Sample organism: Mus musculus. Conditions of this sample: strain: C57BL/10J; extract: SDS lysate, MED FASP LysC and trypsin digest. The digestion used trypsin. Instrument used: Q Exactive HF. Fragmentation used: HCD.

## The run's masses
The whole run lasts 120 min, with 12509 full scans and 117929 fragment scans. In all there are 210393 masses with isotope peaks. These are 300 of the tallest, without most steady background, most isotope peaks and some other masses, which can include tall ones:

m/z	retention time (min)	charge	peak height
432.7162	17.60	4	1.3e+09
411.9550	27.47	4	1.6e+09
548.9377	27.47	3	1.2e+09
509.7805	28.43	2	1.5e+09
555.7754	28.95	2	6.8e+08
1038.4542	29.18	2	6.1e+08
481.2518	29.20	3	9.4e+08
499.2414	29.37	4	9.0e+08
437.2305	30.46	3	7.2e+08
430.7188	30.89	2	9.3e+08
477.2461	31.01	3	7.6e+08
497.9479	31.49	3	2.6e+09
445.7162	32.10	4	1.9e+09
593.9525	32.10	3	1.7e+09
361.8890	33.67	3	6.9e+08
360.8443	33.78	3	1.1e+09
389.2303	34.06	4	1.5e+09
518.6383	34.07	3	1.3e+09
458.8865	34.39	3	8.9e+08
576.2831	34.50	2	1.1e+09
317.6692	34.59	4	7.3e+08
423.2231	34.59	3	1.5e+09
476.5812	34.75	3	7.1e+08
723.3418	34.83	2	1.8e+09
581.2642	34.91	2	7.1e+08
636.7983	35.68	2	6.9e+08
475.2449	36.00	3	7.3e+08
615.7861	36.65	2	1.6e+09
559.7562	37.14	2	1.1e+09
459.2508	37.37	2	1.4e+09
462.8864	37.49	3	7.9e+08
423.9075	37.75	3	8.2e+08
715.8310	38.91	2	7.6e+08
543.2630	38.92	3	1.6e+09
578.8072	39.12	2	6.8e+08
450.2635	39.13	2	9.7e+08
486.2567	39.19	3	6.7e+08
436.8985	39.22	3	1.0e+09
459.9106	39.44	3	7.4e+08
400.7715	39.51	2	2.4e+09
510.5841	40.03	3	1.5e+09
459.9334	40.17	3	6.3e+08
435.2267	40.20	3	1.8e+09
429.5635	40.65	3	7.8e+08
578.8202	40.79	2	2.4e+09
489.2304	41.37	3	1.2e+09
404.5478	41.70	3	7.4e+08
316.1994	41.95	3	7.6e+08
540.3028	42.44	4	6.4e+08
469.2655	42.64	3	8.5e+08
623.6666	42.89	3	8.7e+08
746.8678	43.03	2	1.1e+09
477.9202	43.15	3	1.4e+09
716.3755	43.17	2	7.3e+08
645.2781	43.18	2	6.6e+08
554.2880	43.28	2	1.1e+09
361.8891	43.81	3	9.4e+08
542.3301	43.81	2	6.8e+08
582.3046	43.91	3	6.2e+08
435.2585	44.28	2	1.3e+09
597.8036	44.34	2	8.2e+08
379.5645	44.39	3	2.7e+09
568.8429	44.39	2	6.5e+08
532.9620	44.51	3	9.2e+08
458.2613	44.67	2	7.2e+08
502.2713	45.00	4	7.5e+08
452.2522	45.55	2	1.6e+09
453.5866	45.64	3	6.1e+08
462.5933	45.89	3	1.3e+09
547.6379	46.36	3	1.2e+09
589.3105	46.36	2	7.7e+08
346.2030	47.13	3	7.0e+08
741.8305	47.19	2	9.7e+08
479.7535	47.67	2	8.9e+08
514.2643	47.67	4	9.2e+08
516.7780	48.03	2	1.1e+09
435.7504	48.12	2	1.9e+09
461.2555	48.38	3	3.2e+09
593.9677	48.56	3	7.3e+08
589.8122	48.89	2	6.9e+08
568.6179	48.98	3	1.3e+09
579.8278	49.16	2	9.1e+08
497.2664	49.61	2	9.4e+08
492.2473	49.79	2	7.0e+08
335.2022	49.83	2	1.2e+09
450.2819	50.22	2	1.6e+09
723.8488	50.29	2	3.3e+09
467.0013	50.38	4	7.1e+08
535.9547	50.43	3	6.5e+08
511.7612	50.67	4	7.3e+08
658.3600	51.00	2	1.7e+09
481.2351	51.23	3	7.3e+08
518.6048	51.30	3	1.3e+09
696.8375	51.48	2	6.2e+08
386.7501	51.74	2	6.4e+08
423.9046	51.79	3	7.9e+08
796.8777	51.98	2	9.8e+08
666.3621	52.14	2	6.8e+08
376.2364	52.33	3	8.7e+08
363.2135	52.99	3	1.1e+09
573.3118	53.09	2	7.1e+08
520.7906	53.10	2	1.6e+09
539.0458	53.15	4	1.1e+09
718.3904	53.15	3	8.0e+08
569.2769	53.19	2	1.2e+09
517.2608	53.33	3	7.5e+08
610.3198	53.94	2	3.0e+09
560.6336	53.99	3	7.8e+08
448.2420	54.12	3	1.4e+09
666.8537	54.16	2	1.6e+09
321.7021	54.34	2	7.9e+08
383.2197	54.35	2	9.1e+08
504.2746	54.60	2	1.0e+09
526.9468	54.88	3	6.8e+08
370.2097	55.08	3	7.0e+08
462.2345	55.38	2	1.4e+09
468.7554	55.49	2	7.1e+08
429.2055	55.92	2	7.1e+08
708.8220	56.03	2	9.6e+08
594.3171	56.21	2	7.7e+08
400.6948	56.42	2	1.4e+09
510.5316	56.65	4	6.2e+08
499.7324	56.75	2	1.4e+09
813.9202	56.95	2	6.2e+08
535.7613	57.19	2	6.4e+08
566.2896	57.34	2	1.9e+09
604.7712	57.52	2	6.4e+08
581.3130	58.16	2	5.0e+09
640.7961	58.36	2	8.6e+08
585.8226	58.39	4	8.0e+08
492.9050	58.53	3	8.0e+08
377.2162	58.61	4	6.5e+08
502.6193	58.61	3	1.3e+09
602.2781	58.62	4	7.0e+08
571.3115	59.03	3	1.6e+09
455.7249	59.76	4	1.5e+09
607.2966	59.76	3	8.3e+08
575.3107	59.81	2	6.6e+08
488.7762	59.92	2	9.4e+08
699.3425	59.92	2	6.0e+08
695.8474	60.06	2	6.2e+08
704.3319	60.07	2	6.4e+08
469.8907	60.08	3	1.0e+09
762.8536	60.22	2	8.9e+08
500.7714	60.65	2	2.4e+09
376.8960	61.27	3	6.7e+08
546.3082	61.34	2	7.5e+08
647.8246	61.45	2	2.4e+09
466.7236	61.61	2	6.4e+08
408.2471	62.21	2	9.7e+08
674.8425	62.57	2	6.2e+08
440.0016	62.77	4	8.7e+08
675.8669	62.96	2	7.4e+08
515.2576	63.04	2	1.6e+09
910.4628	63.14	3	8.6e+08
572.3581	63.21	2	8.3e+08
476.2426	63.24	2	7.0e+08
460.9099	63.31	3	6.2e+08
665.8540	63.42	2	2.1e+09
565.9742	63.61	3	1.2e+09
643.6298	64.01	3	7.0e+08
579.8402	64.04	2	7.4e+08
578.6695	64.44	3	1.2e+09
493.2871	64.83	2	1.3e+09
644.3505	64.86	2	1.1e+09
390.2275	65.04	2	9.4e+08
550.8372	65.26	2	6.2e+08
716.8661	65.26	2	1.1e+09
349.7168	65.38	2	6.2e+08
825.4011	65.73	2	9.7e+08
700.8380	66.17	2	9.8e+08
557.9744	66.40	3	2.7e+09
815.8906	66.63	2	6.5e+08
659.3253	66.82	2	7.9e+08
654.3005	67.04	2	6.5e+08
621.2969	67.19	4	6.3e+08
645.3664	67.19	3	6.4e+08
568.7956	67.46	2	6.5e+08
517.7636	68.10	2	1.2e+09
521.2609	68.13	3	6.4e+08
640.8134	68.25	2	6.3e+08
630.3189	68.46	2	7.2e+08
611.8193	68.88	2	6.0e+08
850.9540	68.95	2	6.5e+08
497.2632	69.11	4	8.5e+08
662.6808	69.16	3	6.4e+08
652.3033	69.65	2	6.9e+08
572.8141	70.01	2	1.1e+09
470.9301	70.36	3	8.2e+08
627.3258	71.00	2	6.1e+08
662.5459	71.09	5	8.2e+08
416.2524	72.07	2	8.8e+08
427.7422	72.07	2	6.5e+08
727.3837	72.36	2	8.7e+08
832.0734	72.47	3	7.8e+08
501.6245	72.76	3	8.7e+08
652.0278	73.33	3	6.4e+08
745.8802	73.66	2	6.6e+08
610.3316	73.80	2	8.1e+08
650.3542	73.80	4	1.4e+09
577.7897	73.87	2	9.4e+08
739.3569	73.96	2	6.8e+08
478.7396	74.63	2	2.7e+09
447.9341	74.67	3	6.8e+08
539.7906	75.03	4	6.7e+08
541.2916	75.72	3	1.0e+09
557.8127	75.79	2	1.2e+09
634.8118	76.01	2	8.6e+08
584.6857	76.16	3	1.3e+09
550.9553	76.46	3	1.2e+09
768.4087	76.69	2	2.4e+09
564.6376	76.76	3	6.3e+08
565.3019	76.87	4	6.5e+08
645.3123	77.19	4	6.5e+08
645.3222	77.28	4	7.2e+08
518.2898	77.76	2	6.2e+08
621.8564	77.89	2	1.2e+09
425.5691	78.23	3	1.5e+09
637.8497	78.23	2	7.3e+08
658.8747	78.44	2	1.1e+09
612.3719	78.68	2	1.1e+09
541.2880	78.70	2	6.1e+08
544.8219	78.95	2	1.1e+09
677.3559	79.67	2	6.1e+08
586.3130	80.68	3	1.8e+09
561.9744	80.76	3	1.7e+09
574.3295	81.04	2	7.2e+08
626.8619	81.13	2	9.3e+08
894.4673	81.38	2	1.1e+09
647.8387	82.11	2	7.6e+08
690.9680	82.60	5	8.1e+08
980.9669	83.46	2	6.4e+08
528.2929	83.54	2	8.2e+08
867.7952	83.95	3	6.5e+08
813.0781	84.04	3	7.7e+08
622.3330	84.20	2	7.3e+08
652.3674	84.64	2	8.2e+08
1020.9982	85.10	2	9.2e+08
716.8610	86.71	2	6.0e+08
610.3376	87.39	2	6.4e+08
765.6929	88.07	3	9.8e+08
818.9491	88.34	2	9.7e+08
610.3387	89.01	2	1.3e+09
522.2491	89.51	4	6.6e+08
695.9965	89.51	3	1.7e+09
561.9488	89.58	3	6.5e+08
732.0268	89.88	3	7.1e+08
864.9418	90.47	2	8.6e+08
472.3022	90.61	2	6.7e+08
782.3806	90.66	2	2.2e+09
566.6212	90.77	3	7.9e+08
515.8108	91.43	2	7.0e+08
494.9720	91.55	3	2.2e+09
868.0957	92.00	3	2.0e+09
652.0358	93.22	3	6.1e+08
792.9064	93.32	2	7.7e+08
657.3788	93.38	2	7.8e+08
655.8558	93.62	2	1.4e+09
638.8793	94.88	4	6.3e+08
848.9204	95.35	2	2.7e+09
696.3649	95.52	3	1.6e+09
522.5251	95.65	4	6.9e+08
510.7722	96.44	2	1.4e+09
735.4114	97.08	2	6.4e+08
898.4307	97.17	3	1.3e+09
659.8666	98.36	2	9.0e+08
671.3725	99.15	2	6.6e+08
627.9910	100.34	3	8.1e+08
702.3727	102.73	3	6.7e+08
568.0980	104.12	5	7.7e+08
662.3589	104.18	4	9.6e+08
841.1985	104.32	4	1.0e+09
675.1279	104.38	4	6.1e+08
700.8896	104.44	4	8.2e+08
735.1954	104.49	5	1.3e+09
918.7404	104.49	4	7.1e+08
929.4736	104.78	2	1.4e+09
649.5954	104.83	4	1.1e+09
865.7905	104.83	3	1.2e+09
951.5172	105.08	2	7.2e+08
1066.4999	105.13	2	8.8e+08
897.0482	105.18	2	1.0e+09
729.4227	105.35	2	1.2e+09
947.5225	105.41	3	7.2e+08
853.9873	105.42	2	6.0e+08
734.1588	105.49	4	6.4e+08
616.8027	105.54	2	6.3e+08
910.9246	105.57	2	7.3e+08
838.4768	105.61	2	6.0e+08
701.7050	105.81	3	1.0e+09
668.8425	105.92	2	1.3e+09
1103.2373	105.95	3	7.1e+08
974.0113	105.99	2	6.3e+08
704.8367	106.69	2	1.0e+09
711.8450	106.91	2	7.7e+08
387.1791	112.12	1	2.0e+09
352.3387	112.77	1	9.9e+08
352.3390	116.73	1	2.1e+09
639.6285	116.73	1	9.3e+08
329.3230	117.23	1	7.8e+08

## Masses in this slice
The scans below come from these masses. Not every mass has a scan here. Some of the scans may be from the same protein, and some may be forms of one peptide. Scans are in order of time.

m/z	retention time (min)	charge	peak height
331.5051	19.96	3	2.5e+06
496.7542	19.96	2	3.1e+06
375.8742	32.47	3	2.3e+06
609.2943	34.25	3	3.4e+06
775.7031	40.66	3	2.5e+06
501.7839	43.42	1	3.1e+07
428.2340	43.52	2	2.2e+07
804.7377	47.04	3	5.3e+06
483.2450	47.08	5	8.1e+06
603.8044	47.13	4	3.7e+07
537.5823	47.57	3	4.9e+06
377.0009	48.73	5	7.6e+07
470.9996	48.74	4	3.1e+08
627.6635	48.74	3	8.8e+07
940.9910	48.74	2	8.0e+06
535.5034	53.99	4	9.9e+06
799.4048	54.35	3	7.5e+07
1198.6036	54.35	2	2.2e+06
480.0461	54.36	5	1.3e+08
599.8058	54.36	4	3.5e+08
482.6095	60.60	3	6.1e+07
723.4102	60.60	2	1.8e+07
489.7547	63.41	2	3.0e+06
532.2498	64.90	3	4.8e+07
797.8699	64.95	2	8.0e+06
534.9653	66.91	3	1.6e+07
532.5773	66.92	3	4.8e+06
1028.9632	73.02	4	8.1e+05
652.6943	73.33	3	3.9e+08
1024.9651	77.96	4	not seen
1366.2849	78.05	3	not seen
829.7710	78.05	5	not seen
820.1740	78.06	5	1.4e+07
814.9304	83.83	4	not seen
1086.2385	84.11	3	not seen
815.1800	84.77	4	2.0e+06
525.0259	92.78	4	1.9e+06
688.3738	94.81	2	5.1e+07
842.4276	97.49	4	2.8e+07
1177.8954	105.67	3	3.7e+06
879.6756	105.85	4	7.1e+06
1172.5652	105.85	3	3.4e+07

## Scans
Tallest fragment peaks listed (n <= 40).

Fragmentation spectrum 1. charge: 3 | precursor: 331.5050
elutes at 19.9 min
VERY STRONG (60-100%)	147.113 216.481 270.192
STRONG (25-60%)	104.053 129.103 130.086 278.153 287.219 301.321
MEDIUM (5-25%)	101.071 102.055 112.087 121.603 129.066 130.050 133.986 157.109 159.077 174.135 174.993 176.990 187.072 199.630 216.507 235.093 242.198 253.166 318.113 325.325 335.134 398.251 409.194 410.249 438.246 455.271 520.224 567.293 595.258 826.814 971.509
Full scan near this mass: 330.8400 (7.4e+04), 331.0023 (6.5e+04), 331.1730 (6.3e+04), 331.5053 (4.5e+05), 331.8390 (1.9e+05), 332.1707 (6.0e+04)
Sequences that fit:
* RLQGEMMK - confident, 99%
Source protein: Vesicle-associated membrane protein-associated protein A (Vapa, Q9WV55)
Assignments: 101.071 immonium Q, 102.055 immonium E, 104.053 immonium M, 112.087 immonium R-NH3, 129.103 y1-H2O, 130.086 y1-NH3, 147.113 y1, 159.077 internal GE-CO, 187.072 internal GE, 199.630 b3^2, 242.198 a2, 253.166 b2-NH3, 270.192 b2, 278.153 y2, 318.113 internal GEM, 398.251 b3, 409.194 y3, 438.246 b4-NH3, 455.271 b4, 520.224 y4-H2O, 567.293 b5-NH3, 595.258 y5

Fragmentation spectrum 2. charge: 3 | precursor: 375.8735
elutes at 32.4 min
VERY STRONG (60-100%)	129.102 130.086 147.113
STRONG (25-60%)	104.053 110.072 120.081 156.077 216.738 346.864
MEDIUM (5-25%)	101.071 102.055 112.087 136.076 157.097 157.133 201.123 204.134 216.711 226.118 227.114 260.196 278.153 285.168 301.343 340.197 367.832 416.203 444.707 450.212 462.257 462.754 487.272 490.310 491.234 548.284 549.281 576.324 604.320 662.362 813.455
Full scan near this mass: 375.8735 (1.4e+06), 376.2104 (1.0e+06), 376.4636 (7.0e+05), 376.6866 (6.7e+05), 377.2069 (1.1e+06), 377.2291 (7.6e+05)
Sequences that fit:
* SPQSHVLVMK - likely, 75%
* other - unlikely, 25%
Source protein: Sodium/potassium-transporting ATPase subunit alpha-2 (Atp1a2, Q6PIE5), if the peptide is right
Assignments: 101.071 immonium Q, 104.053 immonium M, 110.072 immonium H, 129.102 y1-H2O, 130.086 y1-NH3, 147.113 y1, 157.097 a2, 226.118 internal PQ, 278.153 y2, 346.864 y9^3, 450.212 internal PQSH, 462.257 y8-H2O^2, 462.754 y8-NH3^2, 490.310 y4, 549.281 internal PQSHV, 662.362 internal PQSHVL, 813.455 y7

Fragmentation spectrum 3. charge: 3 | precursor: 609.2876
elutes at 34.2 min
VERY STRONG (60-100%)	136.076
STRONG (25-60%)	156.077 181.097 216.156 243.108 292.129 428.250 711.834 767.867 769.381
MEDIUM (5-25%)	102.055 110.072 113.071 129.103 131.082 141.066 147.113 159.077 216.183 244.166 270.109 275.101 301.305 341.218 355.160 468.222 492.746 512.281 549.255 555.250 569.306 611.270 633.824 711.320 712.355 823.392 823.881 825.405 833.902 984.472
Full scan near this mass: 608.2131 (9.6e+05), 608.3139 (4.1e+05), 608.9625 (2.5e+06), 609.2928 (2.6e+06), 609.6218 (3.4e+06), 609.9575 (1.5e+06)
Sequences that fit:
* YQLSIHEREDSPQSH - confident, 99%
Source protein: Sodium/potassium-transporting ATPase subunit alpha-2 (Atp1a2, Q6PIE5)
Assignments: 102.055 immonium E, 110.072 immonium H, 136.076 immonium Y, 156.077 y1, 243.108 y2, 275.101 b2-NH3, 292.129 b2, 468.222 y4, 555.250 y5, 611.270 y10^2, 711.320 y12^2, 767.867 y13^2, 823.392 y14-NH3^2

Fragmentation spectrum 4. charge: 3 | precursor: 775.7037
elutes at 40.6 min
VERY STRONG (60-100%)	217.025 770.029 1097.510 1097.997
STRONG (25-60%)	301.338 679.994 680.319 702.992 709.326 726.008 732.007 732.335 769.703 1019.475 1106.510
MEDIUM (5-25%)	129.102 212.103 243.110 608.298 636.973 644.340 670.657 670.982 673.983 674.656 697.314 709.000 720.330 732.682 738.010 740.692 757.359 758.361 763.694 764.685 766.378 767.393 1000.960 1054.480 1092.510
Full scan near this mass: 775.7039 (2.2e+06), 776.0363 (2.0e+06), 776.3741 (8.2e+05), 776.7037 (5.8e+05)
Sequences that fit: no reliable match

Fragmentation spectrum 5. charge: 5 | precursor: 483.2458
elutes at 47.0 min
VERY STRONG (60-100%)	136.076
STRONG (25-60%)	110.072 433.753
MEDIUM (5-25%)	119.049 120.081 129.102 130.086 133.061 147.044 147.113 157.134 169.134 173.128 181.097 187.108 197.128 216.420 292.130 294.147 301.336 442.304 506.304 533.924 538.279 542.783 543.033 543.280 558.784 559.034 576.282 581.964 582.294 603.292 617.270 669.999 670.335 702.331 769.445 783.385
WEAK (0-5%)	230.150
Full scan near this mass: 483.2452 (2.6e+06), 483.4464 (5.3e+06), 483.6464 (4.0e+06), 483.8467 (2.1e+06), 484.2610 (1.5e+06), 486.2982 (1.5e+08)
Sequences that fit:
* YQLSIHEREDSPQSHVLVM[Oxidation]K - probable, 90%
Source protein: Sodium/potassium-transporting ATPase subunit alpha-2 (Atp1a2, Q6PIE5)
Assignments: 110.072 immonium H, 129.102 y1-H2O, 130.086 y1-NH3, 136.076 immonium Y, 147.113 y1, 230.150 y2-CH4SO, 292.130 b2, 294.147 y2, 442.304 y4-CH4SO, 506.304 y4, 603.292 b15^3, 669.999 y17^3, 670.335 y17^3 M+1, 783.385 b13-H2O^2

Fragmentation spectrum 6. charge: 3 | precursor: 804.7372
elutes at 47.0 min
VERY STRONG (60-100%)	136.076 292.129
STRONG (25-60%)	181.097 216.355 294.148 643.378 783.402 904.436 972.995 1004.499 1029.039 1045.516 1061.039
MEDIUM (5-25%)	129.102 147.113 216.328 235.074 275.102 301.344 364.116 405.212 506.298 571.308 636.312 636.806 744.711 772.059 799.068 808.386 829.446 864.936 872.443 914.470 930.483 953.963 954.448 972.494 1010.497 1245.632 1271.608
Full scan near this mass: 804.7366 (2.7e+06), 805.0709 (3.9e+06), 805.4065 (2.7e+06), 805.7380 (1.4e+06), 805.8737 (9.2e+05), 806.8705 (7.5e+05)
The same neutral mass as scan 5, at another charge and at about the same time. Shared peaks include scan 5's b2, y1, y2 and y4.
Sequences that fit:
* YQLSIHEREDSPQSHVLVM[Oxidation]K - probable, 90%
Source protein: Sodium/potassium-transporting ATPase subunit alpha-2 (Atp1a2, Q6PIE5)
Assignments: 129.102 y1-H2O, 136.076 immonium Y, 147.113 y1, 275.102 b2-NH3, 292.129 b2, 294.148 y2, 405.212 b3, 506.298 y4, 571.308 y10^2, 636.312 b10^2, 783.402 prec-CH4SO^3, 799.068 prec-NH3^3, 829.446 y7, 904.436 b15^2, 953.963 b16^2, 972.494 y17-CH4SO^2, 972.995 y17-CH4SO^2 M+1, 1004.499 y17^2, 1010.497 b17^2, 1029.039 y18-CH4SO^2, 1061.039 y18^2, 1271.608 b10

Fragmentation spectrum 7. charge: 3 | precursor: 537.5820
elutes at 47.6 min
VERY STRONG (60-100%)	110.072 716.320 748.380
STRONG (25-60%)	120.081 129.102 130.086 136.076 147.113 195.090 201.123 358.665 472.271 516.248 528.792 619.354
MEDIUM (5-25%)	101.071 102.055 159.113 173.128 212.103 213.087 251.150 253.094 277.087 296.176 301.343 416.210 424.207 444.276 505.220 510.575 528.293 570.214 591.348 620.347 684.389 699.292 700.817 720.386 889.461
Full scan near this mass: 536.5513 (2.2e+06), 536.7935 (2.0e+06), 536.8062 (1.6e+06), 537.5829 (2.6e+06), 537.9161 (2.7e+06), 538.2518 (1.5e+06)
Sequences that fit:
* LRCVFEM[Oxidation]PNENDK - probable, 90%
Source protein: Vesicle-associated membrane protein-associated protein A (Vapa, Q9WV55)
Assignments: 102.055 immonium E, 120.081 immonium F, 129.102 y1-H2O, 130.086 y1-NH3, 147.113 y1, 358.665 y6^2, 444.276 a4, 472.271 b4, 505.220 y4, 516.248 prec-CH4SO^3, 570.214 internal PNEND, 699.292 y6-NH3, 716.320 y6, 720.386 a6, 748.380 b6

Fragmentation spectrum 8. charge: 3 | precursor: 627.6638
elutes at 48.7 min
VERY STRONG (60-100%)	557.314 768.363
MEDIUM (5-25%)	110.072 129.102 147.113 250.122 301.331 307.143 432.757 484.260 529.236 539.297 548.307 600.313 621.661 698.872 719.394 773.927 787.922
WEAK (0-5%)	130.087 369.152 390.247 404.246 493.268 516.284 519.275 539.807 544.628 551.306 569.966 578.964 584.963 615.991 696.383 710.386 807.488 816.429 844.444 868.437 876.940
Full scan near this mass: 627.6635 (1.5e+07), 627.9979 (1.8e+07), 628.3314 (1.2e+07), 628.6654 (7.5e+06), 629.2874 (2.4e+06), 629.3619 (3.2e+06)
Sequences that fit:
* GGDRVPADLRIISSHGCK - probable, 90%
Source protein: Sodium/potassium-transporting ATPase subunit alpha-2 (Atp1a2, Q6PIE5)
Assignments: 110.072 immonium H, 129.102 y1-H2O, 130.087 y1-NH3, 147.113 y1, 250.122 y2, 307.143 y3, 369.152 b4-NH3, 519.275 b10^2, 548.307 y10-H2O^2, 551.306 y15^3, 557.314 y10^2, 621.661 prec-H2O^3, 698.872 y13^2, 710.386 b14-H2O^2, 719.394 b14^2, 768.363 b8, 787.922 b15^2, 816.429 b16^2

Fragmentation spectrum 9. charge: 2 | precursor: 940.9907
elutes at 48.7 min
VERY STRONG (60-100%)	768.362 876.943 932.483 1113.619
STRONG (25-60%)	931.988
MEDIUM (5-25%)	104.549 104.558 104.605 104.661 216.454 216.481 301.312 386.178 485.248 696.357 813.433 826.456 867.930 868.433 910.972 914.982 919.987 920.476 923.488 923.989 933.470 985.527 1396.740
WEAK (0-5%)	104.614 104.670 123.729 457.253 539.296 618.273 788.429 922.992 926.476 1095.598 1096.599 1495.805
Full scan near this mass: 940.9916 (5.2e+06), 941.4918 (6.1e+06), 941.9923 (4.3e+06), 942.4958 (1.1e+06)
Sequences that fit:
* GGDRVPADLRIISSHGCK - probable, 90%
Source protein: Sodium/potassium-transporting ATPase subunit alpha-2 (Atp1a2, Q6PIE5)
Assignments: 386.178 b4, 457.253 a5, 485.248 b5, 768.362 b8, 826.456 y15^2, 931.988 prec-H2O^2, 932.483 prec-NH3^2, 1096.599 y10-NH3, 1113.619 y10, 1396.740 y13, 1495.805 y14

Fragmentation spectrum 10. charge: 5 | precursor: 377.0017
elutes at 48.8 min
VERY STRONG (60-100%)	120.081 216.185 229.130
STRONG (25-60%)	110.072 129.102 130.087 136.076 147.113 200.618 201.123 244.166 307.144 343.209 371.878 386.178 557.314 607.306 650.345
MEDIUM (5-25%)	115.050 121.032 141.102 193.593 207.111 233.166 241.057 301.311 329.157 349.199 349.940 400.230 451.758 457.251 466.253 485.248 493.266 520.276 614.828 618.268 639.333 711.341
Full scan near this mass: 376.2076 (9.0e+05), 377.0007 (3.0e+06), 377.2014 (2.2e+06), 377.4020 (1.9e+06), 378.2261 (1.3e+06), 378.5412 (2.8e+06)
Same neutral mass as scan 8, at another charge and at about the same time. Shared peaks include scan 8's y1, y3 and y10^2.
Sequences that fit:
* GGDRVPADLRIISSHGCK - confident, 99%
Source protein: Sodium/potassium-transporting ATPase subunit alpha-2 (Atp1a2, Q6PIE5)
Assignments: 110.072 immonium H, 115.050 b2, 129.102 y1-H2O, 130.087 y1-NH3, 147.113 y1, 193.593 b4^2, 307.144 y3, 329.157 internal GDR, 371.878 y10^3, 386.178 b4, 457.251 a5, 466.253 y13^3, 485.248 b5, 557.314 y10^2, 614.828 y11^2, 618.268 y6, 650.345 y12^2

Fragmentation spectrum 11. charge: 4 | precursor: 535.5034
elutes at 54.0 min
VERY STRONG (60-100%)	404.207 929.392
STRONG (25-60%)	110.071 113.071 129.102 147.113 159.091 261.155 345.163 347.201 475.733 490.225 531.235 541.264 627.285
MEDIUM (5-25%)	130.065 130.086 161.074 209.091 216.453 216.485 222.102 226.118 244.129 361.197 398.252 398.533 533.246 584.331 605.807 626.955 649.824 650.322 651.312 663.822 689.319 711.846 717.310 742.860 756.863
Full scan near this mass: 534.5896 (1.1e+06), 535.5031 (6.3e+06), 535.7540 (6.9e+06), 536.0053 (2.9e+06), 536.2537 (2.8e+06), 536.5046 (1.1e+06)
Sequences that fit:
* MGRGAGREYSPAATTAEN[Deamidated]GGGK - unlikely, 30%
* other - likely, 70%
Source protein: Sodium/potassium-transporting ATPase subunit alpha-2 (Atp1a2, Q6PIE5), if the peptide is right
Assignments: 129.102 y1-H2O, 130.086 y1-NH3, 147.113 y1, 161.074 a2, 244.129 y3-NH3, 261.155 y3, 533.246 b10^2, 626.955 b19^3, 627.285 b19^3 M+1, 717.310 y8-NH3

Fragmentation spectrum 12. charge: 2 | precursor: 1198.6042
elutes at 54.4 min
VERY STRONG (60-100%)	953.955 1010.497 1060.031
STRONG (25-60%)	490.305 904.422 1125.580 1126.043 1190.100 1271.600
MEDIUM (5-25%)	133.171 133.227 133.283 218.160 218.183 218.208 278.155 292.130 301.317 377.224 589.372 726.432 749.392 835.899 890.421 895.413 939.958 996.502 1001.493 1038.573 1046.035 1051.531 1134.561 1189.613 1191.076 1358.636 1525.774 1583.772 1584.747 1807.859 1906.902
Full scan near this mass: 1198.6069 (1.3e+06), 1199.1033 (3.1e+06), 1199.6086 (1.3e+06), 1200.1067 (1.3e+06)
Relative to scan 6, this peptide measures about 16.00 Da lighter. Shared peaks include scan 6's b2, b10, b15^2, b16^2 and b17^2. Moved by the same mass, divided by the ion's charge: that scan's y2 to 278.155, y4 to 490.305, y17^2 to 996.502.
Sequences that fit:
* YQLSIHEREDSPQSHVLVMK - confident, 98%
Source protein: Sodium/potassium-transporting ATPase subunit alpha-2 (Atp1a2, Q6PIE5)
Assignments: 278.155 y2, 292.130 b2, 377.224 y3, 490.305 y4, 589.372 y5, 726.432 y6, 835.899 b14^2, 895.413 b15-H2O^2, 904.422 b15^2, 953.955 b16^2, 996.502 y17^2, 1001.493 b17-H2O^2, 1010.497 b17^2, 1038.573 y9, 1051.531 b18-NH3^2, 1060.031 b18^2, 1189.613 prec-H2O^2, 1190.100 prec-NH3^2, 1271.600 b10, 1358.636 b11, 1525.774 y13, 1807.859 b15, 1906.902 b16

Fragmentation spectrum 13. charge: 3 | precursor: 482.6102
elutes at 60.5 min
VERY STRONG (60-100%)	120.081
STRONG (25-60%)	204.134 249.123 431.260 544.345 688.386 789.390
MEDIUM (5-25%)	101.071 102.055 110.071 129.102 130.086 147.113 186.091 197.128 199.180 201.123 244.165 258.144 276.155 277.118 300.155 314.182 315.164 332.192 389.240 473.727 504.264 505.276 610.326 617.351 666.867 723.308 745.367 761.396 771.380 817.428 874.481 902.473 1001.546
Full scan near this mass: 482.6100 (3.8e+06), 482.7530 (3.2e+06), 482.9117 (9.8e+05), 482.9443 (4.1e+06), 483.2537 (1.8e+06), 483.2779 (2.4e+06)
Sequences that fit:
* ILDRCSTILVQGK - confident, 99%
Source protein: Sodium/potassium-transporting ATPase subunit alpha-2 (Atp1a2, Q6PIE5)
Assignments: 101.071 immonium Q, 129.102 y1-H2O, 130.086 y1-NH3, 147.113 y1, 199.180 a2, 204.134 y2, 314.182 y3-H2O, 315.164 y3-NH3, 332.192 y3, 431.260 y4, 544.345 y5, 610.326 y11^2, 666.867 y12^2, 761.396 a7, 771.380 b7-H2O, 789.390 b7, 874.481 a8, 902.473 b8
Apparently also in the isolation window: FEALDIEK (2+), giving 276.155 y2, 277.118 b2, 389.240 y3, 504.264 y4, 617.351 y5, 688.386 y6, 817.428 y7

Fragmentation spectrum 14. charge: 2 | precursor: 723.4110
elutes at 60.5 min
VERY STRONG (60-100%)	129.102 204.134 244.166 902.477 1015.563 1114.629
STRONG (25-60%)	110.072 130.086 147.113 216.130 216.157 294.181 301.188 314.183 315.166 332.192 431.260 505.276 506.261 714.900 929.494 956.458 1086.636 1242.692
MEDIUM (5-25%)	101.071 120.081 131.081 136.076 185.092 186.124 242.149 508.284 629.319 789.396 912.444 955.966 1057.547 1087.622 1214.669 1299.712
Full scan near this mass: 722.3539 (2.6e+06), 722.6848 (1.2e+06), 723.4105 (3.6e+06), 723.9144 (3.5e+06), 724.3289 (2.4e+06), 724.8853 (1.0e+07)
Same neutral mass as scan 13, at another charge and at about the same time. Shared peaks include scan 13's b7, b8, y1, y2, y3 and y4.
Sequences that fit:
* ILDRCSTILVQGK - confident, 99%
Source protein: Sodium/potassium-transporting ATPase subunit alpha-2 (Atp1a2, Q6PIE5)
Assignments: 101.071 immonium Q, 129.102 y1-H2O, 130.086 y1-NH3, 147.113 y1, 186.124 y2-H2O, 204.134 y2, 314.183 y3-H2O, 315.166 y3-NH3, 332.192 y3, 431.260 y4, 508.284 b9^2, 714.900 prec-NH3^2, 789.396 b7, 902.477 b8, 1015.563 b9, 1086.636 a10, 1114.629 b10, 1242.692 b11, 1299.712 b12

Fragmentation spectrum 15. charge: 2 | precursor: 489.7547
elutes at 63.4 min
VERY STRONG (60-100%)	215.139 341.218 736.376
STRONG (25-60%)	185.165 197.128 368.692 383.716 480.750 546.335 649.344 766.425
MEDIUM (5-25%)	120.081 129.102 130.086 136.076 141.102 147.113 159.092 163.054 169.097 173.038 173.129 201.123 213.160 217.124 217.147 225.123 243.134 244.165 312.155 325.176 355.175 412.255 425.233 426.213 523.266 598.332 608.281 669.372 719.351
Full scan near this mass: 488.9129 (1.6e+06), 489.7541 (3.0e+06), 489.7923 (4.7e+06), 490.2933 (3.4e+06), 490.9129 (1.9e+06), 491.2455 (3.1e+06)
Sequences that fit:
* ELSCGSVRK - confident, 99%
Source protein: Sodium/potassium-transporting ATPase subunit alpha-2 (Atp1a2, Q6PIE5)
Assignments: 129.102 y1-H2O, 130.086 y1-NH3, 147.113 y1, 173.129 internal LS-CO, 201.123 internal LS, 215.139 a2, 225.123 b2-H2O, 243.134 b2, 312.155 b3-H2O, 325.176 y6^2, 368.692 y7^2, 425.233 y8^2, 480.750 prec-H2O^2, 546.335 y5, 649.344 y6, 719.351 y7-NH3, 736.376 y7

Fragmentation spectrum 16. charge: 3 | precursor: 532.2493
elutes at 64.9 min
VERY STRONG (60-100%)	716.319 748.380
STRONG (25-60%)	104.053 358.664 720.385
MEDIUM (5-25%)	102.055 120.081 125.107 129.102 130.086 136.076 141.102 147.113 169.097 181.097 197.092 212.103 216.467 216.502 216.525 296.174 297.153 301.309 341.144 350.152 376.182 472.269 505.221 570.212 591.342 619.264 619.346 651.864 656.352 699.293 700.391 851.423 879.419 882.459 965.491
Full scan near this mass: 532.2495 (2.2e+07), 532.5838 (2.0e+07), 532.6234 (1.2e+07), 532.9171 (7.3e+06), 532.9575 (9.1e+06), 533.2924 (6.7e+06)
Compared with scan 7, this peptide measures about 16.00 Da lighter. Recurring here: that scan's b4, b6, y1, y4, y6 and y6^2.
Sequences that fit:
* LRCVFEMPNENDK - confident, 99%
Source protein: Vesicle-associated membrane protein-associated protein A (Vapa, Q9WV55)
Assignments: 102.055 immonium E, 104.053 immonium M, 120.081 immonium F, 129.102 y1-H2O, 130.086 y1-NH3, 147.113 y1, 212.103 internal PN, 341.144 internal PNE, 350.152 y6-NH3^2, 358.664 y6^2, 376.182 y3, 472.269 b4, 505.221 y4, 570.212 internal PNEND, 619.264 y5, 699.293 y6-NH3, 716.319 y6, 720.385 a6, 748.380 b6, 851.423 a7, 879.419 b7

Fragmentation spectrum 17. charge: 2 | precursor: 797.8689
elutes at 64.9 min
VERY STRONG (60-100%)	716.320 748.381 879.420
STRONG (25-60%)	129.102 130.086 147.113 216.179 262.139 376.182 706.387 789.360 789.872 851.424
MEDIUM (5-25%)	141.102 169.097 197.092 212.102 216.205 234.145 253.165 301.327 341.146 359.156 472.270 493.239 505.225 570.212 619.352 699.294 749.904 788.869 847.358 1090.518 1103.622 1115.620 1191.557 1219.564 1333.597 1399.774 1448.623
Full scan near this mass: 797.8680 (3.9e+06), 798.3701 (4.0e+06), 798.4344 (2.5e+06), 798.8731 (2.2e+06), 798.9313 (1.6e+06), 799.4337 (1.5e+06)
Same neutral mass as scan 16, at another charge and at about the same time. Shared peaks include scan 16's b4, b6, b7, y1, y3, y4 and y6.
Sequences that fit:
* LRCVFEMPNENDK - confident, 99%
Source protein: Vesicle-associated membrane protein-associated protein A (Vapa, Q9WV55)
Assignments: 129.102 y1-H2O, 130.086 y1-NH3, 147.113 y1, 212.102 internal PN, 253.165 b2-NH3, 262.139 y2, 341.146 internal PNE, 359.156 y3-NH3, 376.182 y3, 472.270 b4, 505.225 y4, 570.212 internal PNEND, 699.294 y6-NH3, 716.320 y6, 748.381 b6, 788.869 prec-H2O^2, 789.360 prec-NH3^2, 847.358 y7, 851.424 a7, 879.420 b7, 1090.518 b9, 1191.557 a10, 1219.564 b10, 1333.597 b11, 1448.623 b12

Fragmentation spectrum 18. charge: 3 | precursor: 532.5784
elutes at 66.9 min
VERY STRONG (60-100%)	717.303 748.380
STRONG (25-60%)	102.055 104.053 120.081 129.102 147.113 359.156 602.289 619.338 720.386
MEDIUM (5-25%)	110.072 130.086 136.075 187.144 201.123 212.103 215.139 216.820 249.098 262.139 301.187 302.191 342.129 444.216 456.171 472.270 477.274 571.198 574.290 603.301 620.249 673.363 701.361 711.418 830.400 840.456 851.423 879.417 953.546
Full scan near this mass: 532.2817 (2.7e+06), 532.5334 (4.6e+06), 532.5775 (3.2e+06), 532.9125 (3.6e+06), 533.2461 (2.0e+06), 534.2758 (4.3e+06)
Compared with scan 16, the neutral mass is about 0.99 Da heavier. Recurring here: scan 16's b4, b6, b7 and y1. Shifted by that mass, divided by the ion's charge: that scan's y5 to 620.249, y6 to 717.303, y6^2 to 359.156.
Sequences that fit:
* LRCVFEMPNEN[Deamidated]DK - possible, 60%
* LRCVFEMPN[Deamidated]ENDK - unlikely, 35%
Source protein: Vesicle-associated membrane protein-associated protein A (Vapa, Q9WV55)
Assignments, assuming the first: 102.055 immonium E, 104.053 immonium M, 120.081 immonium F, 129.102 y1-H2O, 130.086 y1-NH3, 147.113 y1, 212.103 internal PN, 262.139 y2, 359.156 y6^2, 456.171 internal PNEN[Deamidated], 472.270 b4, 571.198 internal PNEN[Deamidated]D, 619.338 b5, 620.249 y5, 717.303 y6, 720.386 a6, 748.380 b6, 851.423 a7, 879.417 b7

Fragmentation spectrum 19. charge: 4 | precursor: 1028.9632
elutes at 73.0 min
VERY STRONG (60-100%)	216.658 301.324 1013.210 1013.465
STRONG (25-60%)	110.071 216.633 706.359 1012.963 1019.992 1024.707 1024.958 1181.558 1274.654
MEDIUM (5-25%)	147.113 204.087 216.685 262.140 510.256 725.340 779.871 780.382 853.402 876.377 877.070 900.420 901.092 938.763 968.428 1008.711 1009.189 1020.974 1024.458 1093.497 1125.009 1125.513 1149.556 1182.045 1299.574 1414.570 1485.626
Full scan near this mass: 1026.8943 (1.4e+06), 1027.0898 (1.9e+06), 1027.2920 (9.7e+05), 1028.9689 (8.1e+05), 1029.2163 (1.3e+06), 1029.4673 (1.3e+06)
Sequences that fit:
* TGTLTQNRMTVAHM[Oxidation]WFDNQIHEADTTEDQSGATFDK - probable, 90%
Source protein: Sodium/potassium-transporting ATPase subunit alpha-2 (Atp1a2, Q6PIE5)
Assignments: 110.071 immonium H, 147.113 y1, 262.140 y2, 510.256 y4, 706.359 b13^2, 725.340 y7, 779.871 b14^2, 853.402 y8, 876.377 y16^2, 900.420 b23^3, 938.763 b24^3, 968.428 y9, 1012.963 prec-CH4SO^4, 1013.210 prec-CH4SO^4 M+1, 1013.465 prec-CH4SO^4 M+2, 1024.458 prec-H2O^4, 1024.707 prec-NH3^4, 1024.958 prec-NH3^4 M+1, 1125.009 b19^2, 1125.513 b19^2 M+1, 1181.558 b20^2, 1274.654 b12, 1299.574 y12, 1414.570 y13, 1485.626 y14

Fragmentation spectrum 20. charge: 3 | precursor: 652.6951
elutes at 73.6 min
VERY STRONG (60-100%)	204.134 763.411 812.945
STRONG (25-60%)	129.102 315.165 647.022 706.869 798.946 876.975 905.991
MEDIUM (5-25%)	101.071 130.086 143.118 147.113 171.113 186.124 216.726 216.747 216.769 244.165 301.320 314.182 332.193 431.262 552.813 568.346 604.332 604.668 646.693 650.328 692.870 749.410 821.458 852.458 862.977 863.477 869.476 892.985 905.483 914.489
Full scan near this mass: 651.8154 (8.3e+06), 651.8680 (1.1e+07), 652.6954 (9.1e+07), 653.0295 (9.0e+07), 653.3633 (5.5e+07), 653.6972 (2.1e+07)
Compared with scan 13, this peptide measures about 510.25 Da heavier. Recurring here: that scan's y1, y2, y3 and y4.
Sequences that fit:
* GAPERILDRCSTILVQGK - probable, 90%
Source protein: Sodium/potassium-transporting ATPase subunit alpha-2 (Atp1a2, Q6PIE5)
Assignments: 101.071 a2, 129.102 y1-H2O, 130.086 y1-NH3, 147.113 y1, 186.124 y2-H2O, 204.134 y2, 314.182 y3-H2O, 315.165 y3-NH3, 332.193 y3, 431.262 y4, 552.813 y10^2, 646.693 prec-H2O^3, 647.022 prec-NH3^3, 650.328 b12^2, 706.869 b13^2, 763.411 b14^2, 812.945 b15^2, 852.458 b8, 876.975 b16^2, 905.483 b17^2, 905.991 y16-NH3^2

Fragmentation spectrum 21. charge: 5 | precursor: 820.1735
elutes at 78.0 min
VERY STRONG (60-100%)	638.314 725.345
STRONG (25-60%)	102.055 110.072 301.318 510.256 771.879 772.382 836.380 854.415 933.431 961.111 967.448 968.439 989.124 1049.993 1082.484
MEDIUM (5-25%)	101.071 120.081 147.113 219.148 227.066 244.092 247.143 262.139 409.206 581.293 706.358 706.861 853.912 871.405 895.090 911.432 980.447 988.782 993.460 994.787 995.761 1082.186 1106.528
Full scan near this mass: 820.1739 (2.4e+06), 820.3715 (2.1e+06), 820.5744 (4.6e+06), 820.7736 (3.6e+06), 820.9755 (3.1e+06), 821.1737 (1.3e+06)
Compared with scan 19, the neutral mass is about 15.99 Da lighter. Shared peaks include that scan's b13^2, y1, y2, y4, y7 and y9. Shifted by that mass, divided by the ion's charge: that scan's b14^2 to 771.879, b23^3 to 895.090, b24^3 to 933.431.
Sequences that fit:
* TGTLTQNRMTVAHMWFDNQIHEADTTEDQSGATFDK - probable, 90%
Source protein: Sodium/potassium-transporting ATPase subunit alpha-2 (Atp1a2, Q6PIE5)
Assignments: 101.071 immonium Q, 102.055 immonium E, 110.072 immonium H, 120.081 immonium F, 147.113 y1, 244.092 internal DQ, 262.139 y2, 409.206 y3, 510.256 y4, 581.293 y5, 638.314 y6, 706.358 b13^2, 706.861 b13^2 M+1, 725.345 y7, 771.879 b14^2, 772.382 b14^2 M+1, 836.380 y8-NH3, 871.405 b22^3, 895.090 b23^3, 933.431 b24^3, 968.439 y9

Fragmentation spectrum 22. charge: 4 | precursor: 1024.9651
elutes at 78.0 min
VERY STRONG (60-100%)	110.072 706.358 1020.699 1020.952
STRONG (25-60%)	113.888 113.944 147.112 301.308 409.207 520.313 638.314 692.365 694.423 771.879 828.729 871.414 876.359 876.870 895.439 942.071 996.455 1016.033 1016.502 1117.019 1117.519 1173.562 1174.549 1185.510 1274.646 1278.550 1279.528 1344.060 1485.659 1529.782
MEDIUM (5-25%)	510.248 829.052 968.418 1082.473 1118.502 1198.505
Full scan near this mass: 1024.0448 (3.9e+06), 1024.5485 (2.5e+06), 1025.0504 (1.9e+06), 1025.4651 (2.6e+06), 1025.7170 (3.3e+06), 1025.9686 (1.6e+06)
Same neutral mass as scan 21, at another charge and at about the same time. The peaks in common include scan 21's b13^2, b14^2, b22^3, y1, y3, y4, y6 and y9.
Sequences that fit:
* TGTLTQNRMTVAHMWFDNQIHEADTTEDQSGATFDK - probable, 90%
Source protein: Sodium/potassium-transporting ATPase subunit alpha-2 (Atp1a2, Q6PIE5)
Assignments: 110.072 immonium H, 147.112 y1, 409.207 y3, 510.248 y4, 638.314 y6, 706.358 b13^2, 771.879 b14^2, 871.414 b22^3, 876.359 y16^2, 968.418 y9, 1020.699 prec-NH3^4, 1020.952 prec-NH3^4 M+1, 1117.019 b19^2, 1117.519 b19^2 M+1, 1173.562 b20^2, 1198.505 y11, 1274.646 b12, 1485.659 y14

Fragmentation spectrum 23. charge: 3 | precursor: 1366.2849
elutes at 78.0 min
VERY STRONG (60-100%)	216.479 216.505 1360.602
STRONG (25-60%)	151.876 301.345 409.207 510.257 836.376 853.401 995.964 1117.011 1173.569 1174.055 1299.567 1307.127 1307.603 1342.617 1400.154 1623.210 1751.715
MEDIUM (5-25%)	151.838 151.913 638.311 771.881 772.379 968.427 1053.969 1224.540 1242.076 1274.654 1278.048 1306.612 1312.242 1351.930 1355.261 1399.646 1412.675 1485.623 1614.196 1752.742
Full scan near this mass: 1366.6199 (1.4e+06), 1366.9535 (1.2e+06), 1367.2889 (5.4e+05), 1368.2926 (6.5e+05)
Same neutral mass as scan 22, in a different charge state and at about the same time. Shared peaks include scan 22's b12, b14^2, b19^2, b20^2, y3, y4, y6 and y9.
Sequences that fit:
* TGTLTQNRMTVAHMWFDNQIHEADTTEDQSGATFDK - probable, 90%
Source protein: Sodium/potassium-transporting ATPase subunit alpha-2 (Atp1a2, Q6PIE5)
Assignments: 409.207 y3, 510.257 y4, 638.311 y6, 771.881 b14^2, 772.379 b14^2 M+1, 836.376 y8-NH3, 853.401 y8, 968.427 y9, 995.964 b17^2, 1053.969 y19^2, 1117.011 b19^2, 1173.569 b20^2, 1242.076 b21^2, 1274.654 b12, 1278.048 y22^2, 1299.567 y12, 1306.612 b22^2, 1360.602 prec-NH3^3, 1399.646 b24^2, 1400.154 b24^2 M+1, 1485.623 y14, 1614.196 b28-NH3^2, 1751.715 y16

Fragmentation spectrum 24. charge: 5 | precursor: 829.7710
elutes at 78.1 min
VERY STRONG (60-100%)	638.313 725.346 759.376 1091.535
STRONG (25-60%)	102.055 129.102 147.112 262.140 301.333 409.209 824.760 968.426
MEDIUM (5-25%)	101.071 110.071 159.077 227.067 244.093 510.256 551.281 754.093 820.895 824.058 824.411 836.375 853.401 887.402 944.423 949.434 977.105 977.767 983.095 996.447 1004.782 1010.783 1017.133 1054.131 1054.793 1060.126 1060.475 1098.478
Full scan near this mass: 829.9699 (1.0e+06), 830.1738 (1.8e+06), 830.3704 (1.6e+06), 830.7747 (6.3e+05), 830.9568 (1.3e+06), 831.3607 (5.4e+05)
Sequences that fit:
* TGTLTQNRMTVAHM[Oxidation]W[Dioxidation]FDNQIHEADTTEDQSGATFDK - unlikely, 15%
* TGTLTQNRM[Oxidation]TVAHMW[Dioxidation]FDNQIHEADTTEDQSGATFDK - unlikely, 10%
* other - likely, 75%
Source protein: Sodium/potassium-transporting ATPase subunit alpha-2 (Atp1a2, Q6PIE5), if the peptide is right
Assignments, assuming the first: 101.071 immonium Q, 102.055 immonium E, 110.071 immonium H, 129.102 y1-H2O, 147.112 y1, 159.077 b2, 244.093 internal DQ, 262.140 y2, 409.209 y3, 510.256 y4, 638.313 y6, 725.346 y7, 836.375 y8-NH3, 853.401 y8, 887.402 b22^3, 949.434 b24^3, 968.426 y9, 983.095 b25^3

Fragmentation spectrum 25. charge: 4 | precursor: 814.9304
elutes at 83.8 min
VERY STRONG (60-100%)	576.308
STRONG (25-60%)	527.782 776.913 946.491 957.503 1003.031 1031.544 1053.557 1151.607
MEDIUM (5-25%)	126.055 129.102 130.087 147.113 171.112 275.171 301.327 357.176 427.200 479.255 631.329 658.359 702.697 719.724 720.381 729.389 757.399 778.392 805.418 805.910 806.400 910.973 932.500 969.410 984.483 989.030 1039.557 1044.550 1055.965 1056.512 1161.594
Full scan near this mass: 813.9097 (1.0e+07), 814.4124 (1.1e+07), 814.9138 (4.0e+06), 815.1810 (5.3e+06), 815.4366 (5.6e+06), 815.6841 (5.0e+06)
Sequences that fit:
* GLTNQRAQDILARDGPNALTPPPTTPEWVK - probable, 90%
Source protein: Sodium/potassium-transporting ATPase subunit alpha-2 (Atp1a2, Q6PIE5)
Assignments: 129.102 y1-H2O, 130.087 y1-NH3, 147.113 y1, 171.112 b2, 357.176 internal QDI, 479.255 y8^2, 527.782 y9^2, 576.308 y10^2, 631.329 b18^3, 658.359 y5, 776.913 b14^2, 805.418 b15^2, 910.973 b17^2, 946.491 b18^2, 957.503 y8, 984.483 b9, 1003.031 b19^2, 1044.550 b20-H2O^2, 1053.557 b20^2, 1151.607 y10

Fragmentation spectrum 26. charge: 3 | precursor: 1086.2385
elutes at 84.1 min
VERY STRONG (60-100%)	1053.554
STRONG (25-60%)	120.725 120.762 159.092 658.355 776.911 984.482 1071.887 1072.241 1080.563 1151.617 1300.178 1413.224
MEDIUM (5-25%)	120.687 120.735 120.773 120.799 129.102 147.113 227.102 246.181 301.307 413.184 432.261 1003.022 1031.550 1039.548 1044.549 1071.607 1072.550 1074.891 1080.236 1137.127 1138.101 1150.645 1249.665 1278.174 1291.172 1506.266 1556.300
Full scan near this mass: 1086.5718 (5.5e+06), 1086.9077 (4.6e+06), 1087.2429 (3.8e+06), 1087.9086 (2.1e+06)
The same neutral mass as scan 25, in a different charge state and at about the same time. Recurring here: scan 25's b9, b14^2, b19^2, b20^2, y1, y5 and y10.
Sequences that fit:
* GLTNQRAQDILARDGPNALTPPPTTPEWVK - probable, 90%
Source protein: Sodium/potassium-transporting ATPase subunit alpha-2 (Atp1a2, Q6PIE5)
Assignments: 129.102 y1-H2O, 147.113 y1, 159.092 immonium W, 227.102 internal PE, 246.181 y2, 413.184 internal PEW, 432.261 y3, 658.355 y5, 776.911 b14^2, 984.482 b9, 1003.022 b19^2, 1044.549 b20-H2O^2, 1053.554 b20^2, 1080.236 prec-H2O^3, 1080.563 y20^2, 1137.127 y21^2, 1151.617 y10, 1249.665 b24^2, 1291.172 b25-H2O^2, 1300.178 b25^2, 1413.224 b27^2, 1506.266 b28^2

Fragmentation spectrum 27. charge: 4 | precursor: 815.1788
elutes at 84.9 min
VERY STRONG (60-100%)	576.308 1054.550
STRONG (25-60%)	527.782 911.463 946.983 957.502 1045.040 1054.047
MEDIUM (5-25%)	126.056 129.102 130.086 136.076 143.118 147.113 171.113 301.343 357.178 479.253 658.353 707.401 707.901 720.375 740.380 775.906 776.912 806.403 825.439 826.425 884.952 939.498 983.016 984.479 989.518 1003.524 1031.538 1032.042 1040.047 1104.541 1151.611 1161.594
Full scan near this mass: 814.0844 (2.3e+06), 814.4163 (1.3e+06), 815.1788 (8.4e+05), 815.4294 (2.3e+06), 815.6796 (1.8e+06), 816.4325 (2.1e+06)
Compared with scan 26, this peptide measures about 0.99 Da heavier. The peaks in common include scan 26's b9, b14^2, y1, y5 and y10. Shifted by that mass, divided by the ion's charge: that scan's b19^2 to 1003.524, b20^2 to 1054.047.
Sequences that fit:
* GLTNQRAQDILARDGPN[Deamidated]ALTPPPTTPEWVK - probable, 85%
* other - unlikely, 15%
Source protein: Sodium/potassium-transporting ATPase subunit alpha-2 (Atp1a2, Q6PIE5)
Assignments: 129.102 y1-H2O, 130.086 y1-NH3, 143.118 a2, 147.113 y1, 171.113 b2, 357.178 internal QDI, 479.253 y8^2, 527.782 y9^2, 576.308 y10^2, 658.353 y5, 776.912 b14^2, 911.463 b17^2, 939.498 y8-H2O, 946.983 b18^2, 957.502 y8, 984.479 b9, 1003.524 b19^2, 1045.040 b20-H2O^2, 1054.047 b20^2, 1054.550 y9, 1151.611 y10

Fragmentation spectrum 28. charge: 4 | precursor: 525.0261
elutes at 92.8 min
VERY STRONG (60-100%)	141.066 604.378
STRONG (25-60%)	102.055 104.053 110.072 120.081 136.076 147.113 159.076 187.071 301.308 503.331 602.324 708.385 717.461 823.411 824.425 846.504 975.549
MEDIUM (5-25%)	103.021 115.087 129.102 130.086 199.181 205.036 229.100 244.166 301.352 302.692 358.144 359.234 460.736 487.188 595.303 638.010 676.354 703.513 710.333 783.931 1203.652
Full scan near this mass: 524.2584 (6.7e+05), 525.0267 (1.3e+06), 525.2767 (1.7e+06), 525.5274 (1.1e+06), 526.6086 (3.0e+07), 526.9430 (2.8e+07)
Sequences that fit:
* ADMNVHLLPMEELTSRLK - confident, 99%
Source protein: Protein phosphatase Slingshot homolog 2 (Ssh2, Q5SW75)
Assignments: 102.055 immonium E, 104.053 immonium M, 110.072 immonium H, 129.102 y1-H2O, 130.086 y1-NH3, 147.113 y1, 159.076 a2, 187.071 b2, 229.100 internal PM, 302.692 y5^2, 358.144 internal PME, 359.234 y6^2, 487.188 internal PMEE, 503.331 y4, 602.324 y10^2, 604.378 y5, 717.461 y6, 783.931 y13^2, 846.504 y7, 975.549 y8

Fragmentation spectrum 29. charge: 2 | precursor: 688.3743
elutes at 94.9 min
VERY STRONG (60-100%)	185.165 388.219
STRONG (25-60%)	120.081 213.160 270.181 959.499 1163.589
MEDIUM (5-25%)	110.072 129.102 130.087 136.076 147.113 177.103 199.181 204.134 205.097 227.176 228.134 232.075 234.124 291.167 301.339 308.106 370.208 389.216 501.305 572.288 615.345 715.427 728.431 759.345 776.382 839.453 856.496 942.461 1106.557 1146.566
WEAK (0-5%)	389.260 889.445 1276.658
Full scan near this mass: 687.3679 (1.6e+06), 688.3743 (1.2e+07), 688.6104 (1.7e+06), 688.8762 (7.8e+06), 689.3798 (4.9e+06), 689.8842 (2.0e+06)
Sequences that fit:
* VLGFCQLNLPSGK - confident, 99%
Source protein: Sodium/potassium-transporting ATPase subunit alpha-2 (Atp1a2, Q6PIE5)
Assignments: 120.081 immonium F, 129.102 y1-H2O, 130.087 y1-NH3, 147.113 y1, 177.103 internal GF-CO, 185.165 a2, 204.134 y2, 205.097 internal GF, 213.160 b2, 228.134 internal LN, 232.075 internal CQ, 270.181 b3, 291.167 y3, 308.106 internal GFC, 370.208 y4-H2O, 388.219 y4, 501.305 y5, 615.345 y6, 728.431 y7, 856.496 y8, 959.499 y9, 1106.557 y10, 1146.566 y11-NH3, 1163.589 y11

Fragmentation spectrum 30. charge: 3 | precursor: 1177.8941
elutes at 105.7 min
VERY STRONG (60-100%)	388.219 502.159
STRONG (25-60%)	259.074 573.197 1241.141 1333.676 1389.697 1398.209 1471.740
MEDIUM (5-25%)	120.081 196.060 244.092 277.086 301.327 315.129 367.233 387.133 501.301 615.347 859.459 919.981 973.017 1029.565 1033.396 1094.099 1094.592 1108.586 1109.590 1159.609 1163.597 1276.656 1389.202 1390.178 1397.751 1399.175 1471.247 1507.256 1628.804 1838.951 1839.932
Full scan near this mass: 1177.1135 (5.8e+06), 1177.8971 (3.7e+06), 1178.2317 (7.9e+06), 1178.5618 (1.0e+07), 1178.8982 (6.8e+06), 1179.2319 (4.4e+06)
Relative to scan 29, this peptide measures about 2155.93 Da heavier. Shared peaks include that scan's y4, y5, y6 and y11.
Sequences that fit:
* EM[Oxidation]QDAFQNAYMELGGLGERVLGFCQLNLPSGK - probable, 90%
Source protein: Sodium/potassium-transporting ATPase subunit alpha-2 (Atp1a2, Q6PIE5)
Assignments: 120.081 immonium F, 244.092 internal QD, 259.074 b2-H2O, 277.086 b2, 315.129 internal QDA, 387.133 b3-H2O, 388.219 y4, 501.301 y5, 502.159 b4-H2O, 573.197 b5-H2O, 615.347 y6, 859.459 y16^2, 973.017 y19^2, 1029.565 y20^2, 1033.396 b9-H2O, 1094.099 y21^2, 1094.592 y21^2 M+1, 1159.609 y22^2, 1163.597 y11, 1241.141 y23^2, 1276.656 y12, 1333.676 y25^2, 1389.202 y26-NH3^2, 1389.697 y26-NH3^2 M+1, 1471.247 y27^2, 1471.740 y27^2 M+1

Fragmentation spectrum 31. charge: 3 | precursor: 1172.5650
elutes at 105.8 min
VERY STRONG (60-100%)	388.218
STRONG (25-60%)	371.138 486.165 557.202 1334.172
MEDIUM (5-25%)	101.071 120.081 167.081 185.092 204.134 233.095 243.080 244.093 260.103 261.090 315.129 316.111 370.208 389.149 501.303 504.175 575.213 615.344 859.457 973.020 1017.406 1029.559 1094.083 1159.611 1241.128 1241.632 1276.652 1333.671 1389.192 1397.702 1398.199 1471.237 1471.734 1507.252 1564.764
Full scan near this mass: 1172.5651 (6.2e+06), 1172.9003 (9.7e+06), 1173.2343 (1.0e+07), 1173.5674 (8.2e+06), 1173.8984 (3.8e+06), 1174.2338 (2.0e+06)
Compared with scan 30, this peptide measures about 15.99 Da lighter. Shared peaks include scan 30's y16^2, y19^2, y20^2, y21^2, y22^2, y23^2, y25^2 and y27^2.
Sequences that fit:
* EMQDAFQNAYMELGGLGERVLGFCQLNLPSGK - confident, 99%
Source protein: Sodium/potassium-transporting ATPase subunit alpha-2 (Atp1a2, Q6PIE5)
Assignments: 101.071 immonium Q, 120.081 immonium F, 167.081 internal PS-H2O, 185.092 internal PS, 204.134 y2, 233.095 a2, 243.080 b2-H2O, 244.093 internal QD, 261.090 b2, 315.129 internal QDA, 370.208 y4-H2O, 371.138 b3-H2O, 388.218 y4, 389.149 b3, 486.165 b4-H2O, 501.303 y5, 504.175 b4, 557.202 b5-H2O, 575.213 b5, 615.344 y6, 859.457 y16^2, 973.020 y19^2, 1017.406 b9-H2O, 1029.559 y20^2, 1094.083 y21^2, 1159.611 y22^2, 1241.128 y23^2, 1241.632 y23^2 M+1, 1333.671 y25^2, 1334.172 y25^2 M+1, 1389.192 y26-NH3^2, 1397.702 y26^2, 1398.199 y26^2 M+1, 1471.237 y27^2, 1471.734 y27^2 M+1

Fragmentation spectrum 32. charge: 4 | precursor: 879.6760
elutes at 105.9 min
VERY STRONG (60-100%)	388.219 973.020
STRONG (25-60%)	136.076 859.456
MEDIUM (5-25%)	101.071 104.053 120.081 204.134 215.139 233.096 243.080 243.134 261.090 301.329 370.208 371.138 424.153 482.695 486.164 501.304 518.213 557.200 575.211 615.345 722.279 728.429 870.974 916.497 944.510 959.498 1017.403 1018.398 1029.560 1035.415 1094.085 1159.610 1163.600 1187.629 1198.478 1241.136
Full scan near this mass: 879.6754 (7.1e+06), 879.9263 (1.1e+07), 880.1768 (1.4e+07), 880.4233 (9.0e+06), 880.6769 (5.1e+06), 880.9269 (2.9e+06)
Same neutral mass as scan 31, in a different charge state and at about the same time. Recurring here: that scan's y5, y6, y16^2, y19^2, y20^2, y21^2, y22^2 and y23^2.
Sequences that fit:
* EMQDAFQNAYMELGGLGERVLGFCQLNLPSGK - confident, 99%
Source protein: Sodium/potassium-transporting ATPase subunit alpha-2 (Atp1a2, Q6PIE5)
Assignments: 101.071 immonium Q, 104.053 immonium M, 120.081 immonium F, 136.076 immonium Y, 204.134 y2, 215.139 internal EL-CO, 233.096 a2, 243.080 b2-H2O, 243.134 internal EL, 261.090 b2, 370.208 y4-H2O, 371.138 b3-H2O, 388.219 y4, 424.153 internal YME, 486.164 b4-H2O, 501.304 y5, 557.200 b5-H2O, 575.211 b5, 615.345 y6, 722.279 b6, 728.429 y7, 859.456 y16^2, 944.510 y18^2, 959.498 y9, 973.020 y19^2, 1017.403 b9-H2O, 1018.398 b9-NH3, 1029.560 y20^2, 1035.415 b9, 1094.085 y21^2, 1159.610 y22^2, 1198.478 b10, 1241.136 y23^2

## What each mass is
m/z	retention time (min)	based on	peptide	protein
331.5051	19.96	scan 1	RLQGEMMK	Vapa
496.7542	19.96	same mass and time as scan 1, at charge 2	RLQGEMMK	Vapa
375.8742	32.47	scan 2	SPQSHVLVMK (uncertain)	Atp1a2, if the peptide is right
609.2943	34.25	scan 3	YQLSIHEREDSPQSH	Atp1a2
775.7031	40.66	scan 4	unlabelled	-
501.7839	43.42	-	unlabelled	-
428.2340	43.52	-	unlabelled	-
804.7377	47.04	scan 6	YQLSIHEREDSPQSHVLVM[Oxidation]K	Atp1a2
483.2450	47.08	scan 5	YQLSIHEREDSPQSHVLVM[Oxidation]K	Atp1a2
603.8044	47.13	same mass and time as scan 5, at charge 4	YQLSIHEREDSPQSHVLVM[Oxidation]K	Atp1a2
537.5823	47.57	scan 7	LRCVFEM[Oxidation]PNENDK	Vapa
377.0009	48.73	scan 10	GGDRVPADLRIISSHGCK	Atp1a2
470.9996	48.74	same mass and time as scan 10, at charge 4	GGDRVPADLRIISSHGCK	Atp1a2
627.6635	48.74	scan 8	GGDRVPADLRIISSHGCK	Atp1a2
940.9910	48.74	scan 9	GGDRVPADLRIISSHGCK	Atp1a2
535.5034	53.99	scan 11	MGRGAGREYSPAATTAEN[Deamidated]GGGK (only a guess)	Atp1a2, if the peptide is right
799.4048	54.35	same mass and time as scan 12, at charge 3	YQLSIHEREDSPQSHVLVMK	Atp1a2
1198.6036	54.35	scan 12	YQLSIHEREDSPQSHVLVMK	Atp1a2
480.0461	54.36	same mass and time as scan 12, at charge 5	YQLSIHEREDSPQSHVLVMK	Atp1a2
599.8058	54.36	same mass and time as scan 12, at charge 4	YQLSIHEREDSPQSHVLVMK	Atp1a2
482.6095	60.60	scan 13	ILDRCSTILVQGK	Atp1a2
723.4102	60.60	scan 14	ILDRCSTILVQGK	Atp1a2
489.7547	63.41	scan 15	ELSCGSVRK	Atp1a2
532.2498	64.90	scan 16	LRCVFEMPNENDK	Vapa
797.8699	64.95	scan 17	LRCVFEMPNENDK	Vapa
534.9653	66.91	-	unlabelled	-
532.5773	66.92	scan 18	LRCVFEMPNEN[Deamidated]DK (site uncertain)	Vapa
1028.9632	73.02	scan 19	TGTLTQNRMTVAHM[Oxidation]WFDNQIHEADTTEDQSGATFDK	Atp1a2
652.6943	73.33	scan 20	GAPERILDRCSTILVQGK	Atp1a2
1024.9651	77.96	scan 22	TGTLTQNRMTVAHMWFDNQIHEADTTEDQSGATFDK	Atp1a2
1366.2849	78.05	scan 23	TGTLTQNRMTVAHMWFDNQIHEADTTEDQSGATFDK	Atp1a2
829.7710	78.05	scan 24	TGTLTQNRMTVAHM[Oxidation]W[Dioxidation]FDNQIHEADTTEDQSGATFDK (only a guess)	Atp1a2, if the peptide is right
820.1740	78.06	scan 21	TGTLTQNRMTVAHMWFDNQIHEADTTEDQSGATFDK	Atp1a2
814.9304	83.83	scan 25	GLTNQRAQDILARDGPNALTPPPTTPEWVK	Atp1a2
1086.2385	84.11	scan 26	GLTNQRAQDILARDGPNALTPPPTTPEWVK	Atp1a2
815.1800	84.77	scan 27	GLTNQRAQDILARDGPN[Deamidated]ALTPPPTTPEWVK	Atp1a2
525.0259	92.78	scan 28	ADMNVHLLPMEELTSRLK	Ssh2
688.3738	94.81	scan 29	VLGFCQLNLPSGK	Atp1a2
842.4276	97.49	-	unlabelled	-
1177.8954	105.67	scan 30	EM[Oxidation]QDAFQNAYMELGGLGERVLGFCQLNLPSGK	Atp1a2
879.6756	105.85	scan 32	EMQDAFQNAYMELGGLGERVLGFCQLNLPSGK	Atp1a2
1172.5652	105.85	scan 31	EMQDAFQNAYMELGGLGERVLGFCQLNLPSGK	Atp1a2

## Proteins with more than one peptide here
- Scans 1, 7, 16, 17 and 18: 2 peptides of Vesicle-associated membrane protein-associated protein A (Vapa, Q9WV55). These scans cover residues 126-138 and 181-188 of its 249 residues.
- Scans 3, 5, 6, 8, 9, 10, 12, 13, 14, 15, 19, 20, 21, 22, 23, 25, 26, 27, 29, 30, 31 and 32: 10 peptides of Sodium/potassium-transporting ATPase subunit alpha-2 (Atp1a2, Q6PIE5). These scans cover residues 60-89, 193-210, 376-411, 459-467, 486-523 and 530-561 of its 1020 residues. Scans 2, 11 and 24 may belong here too.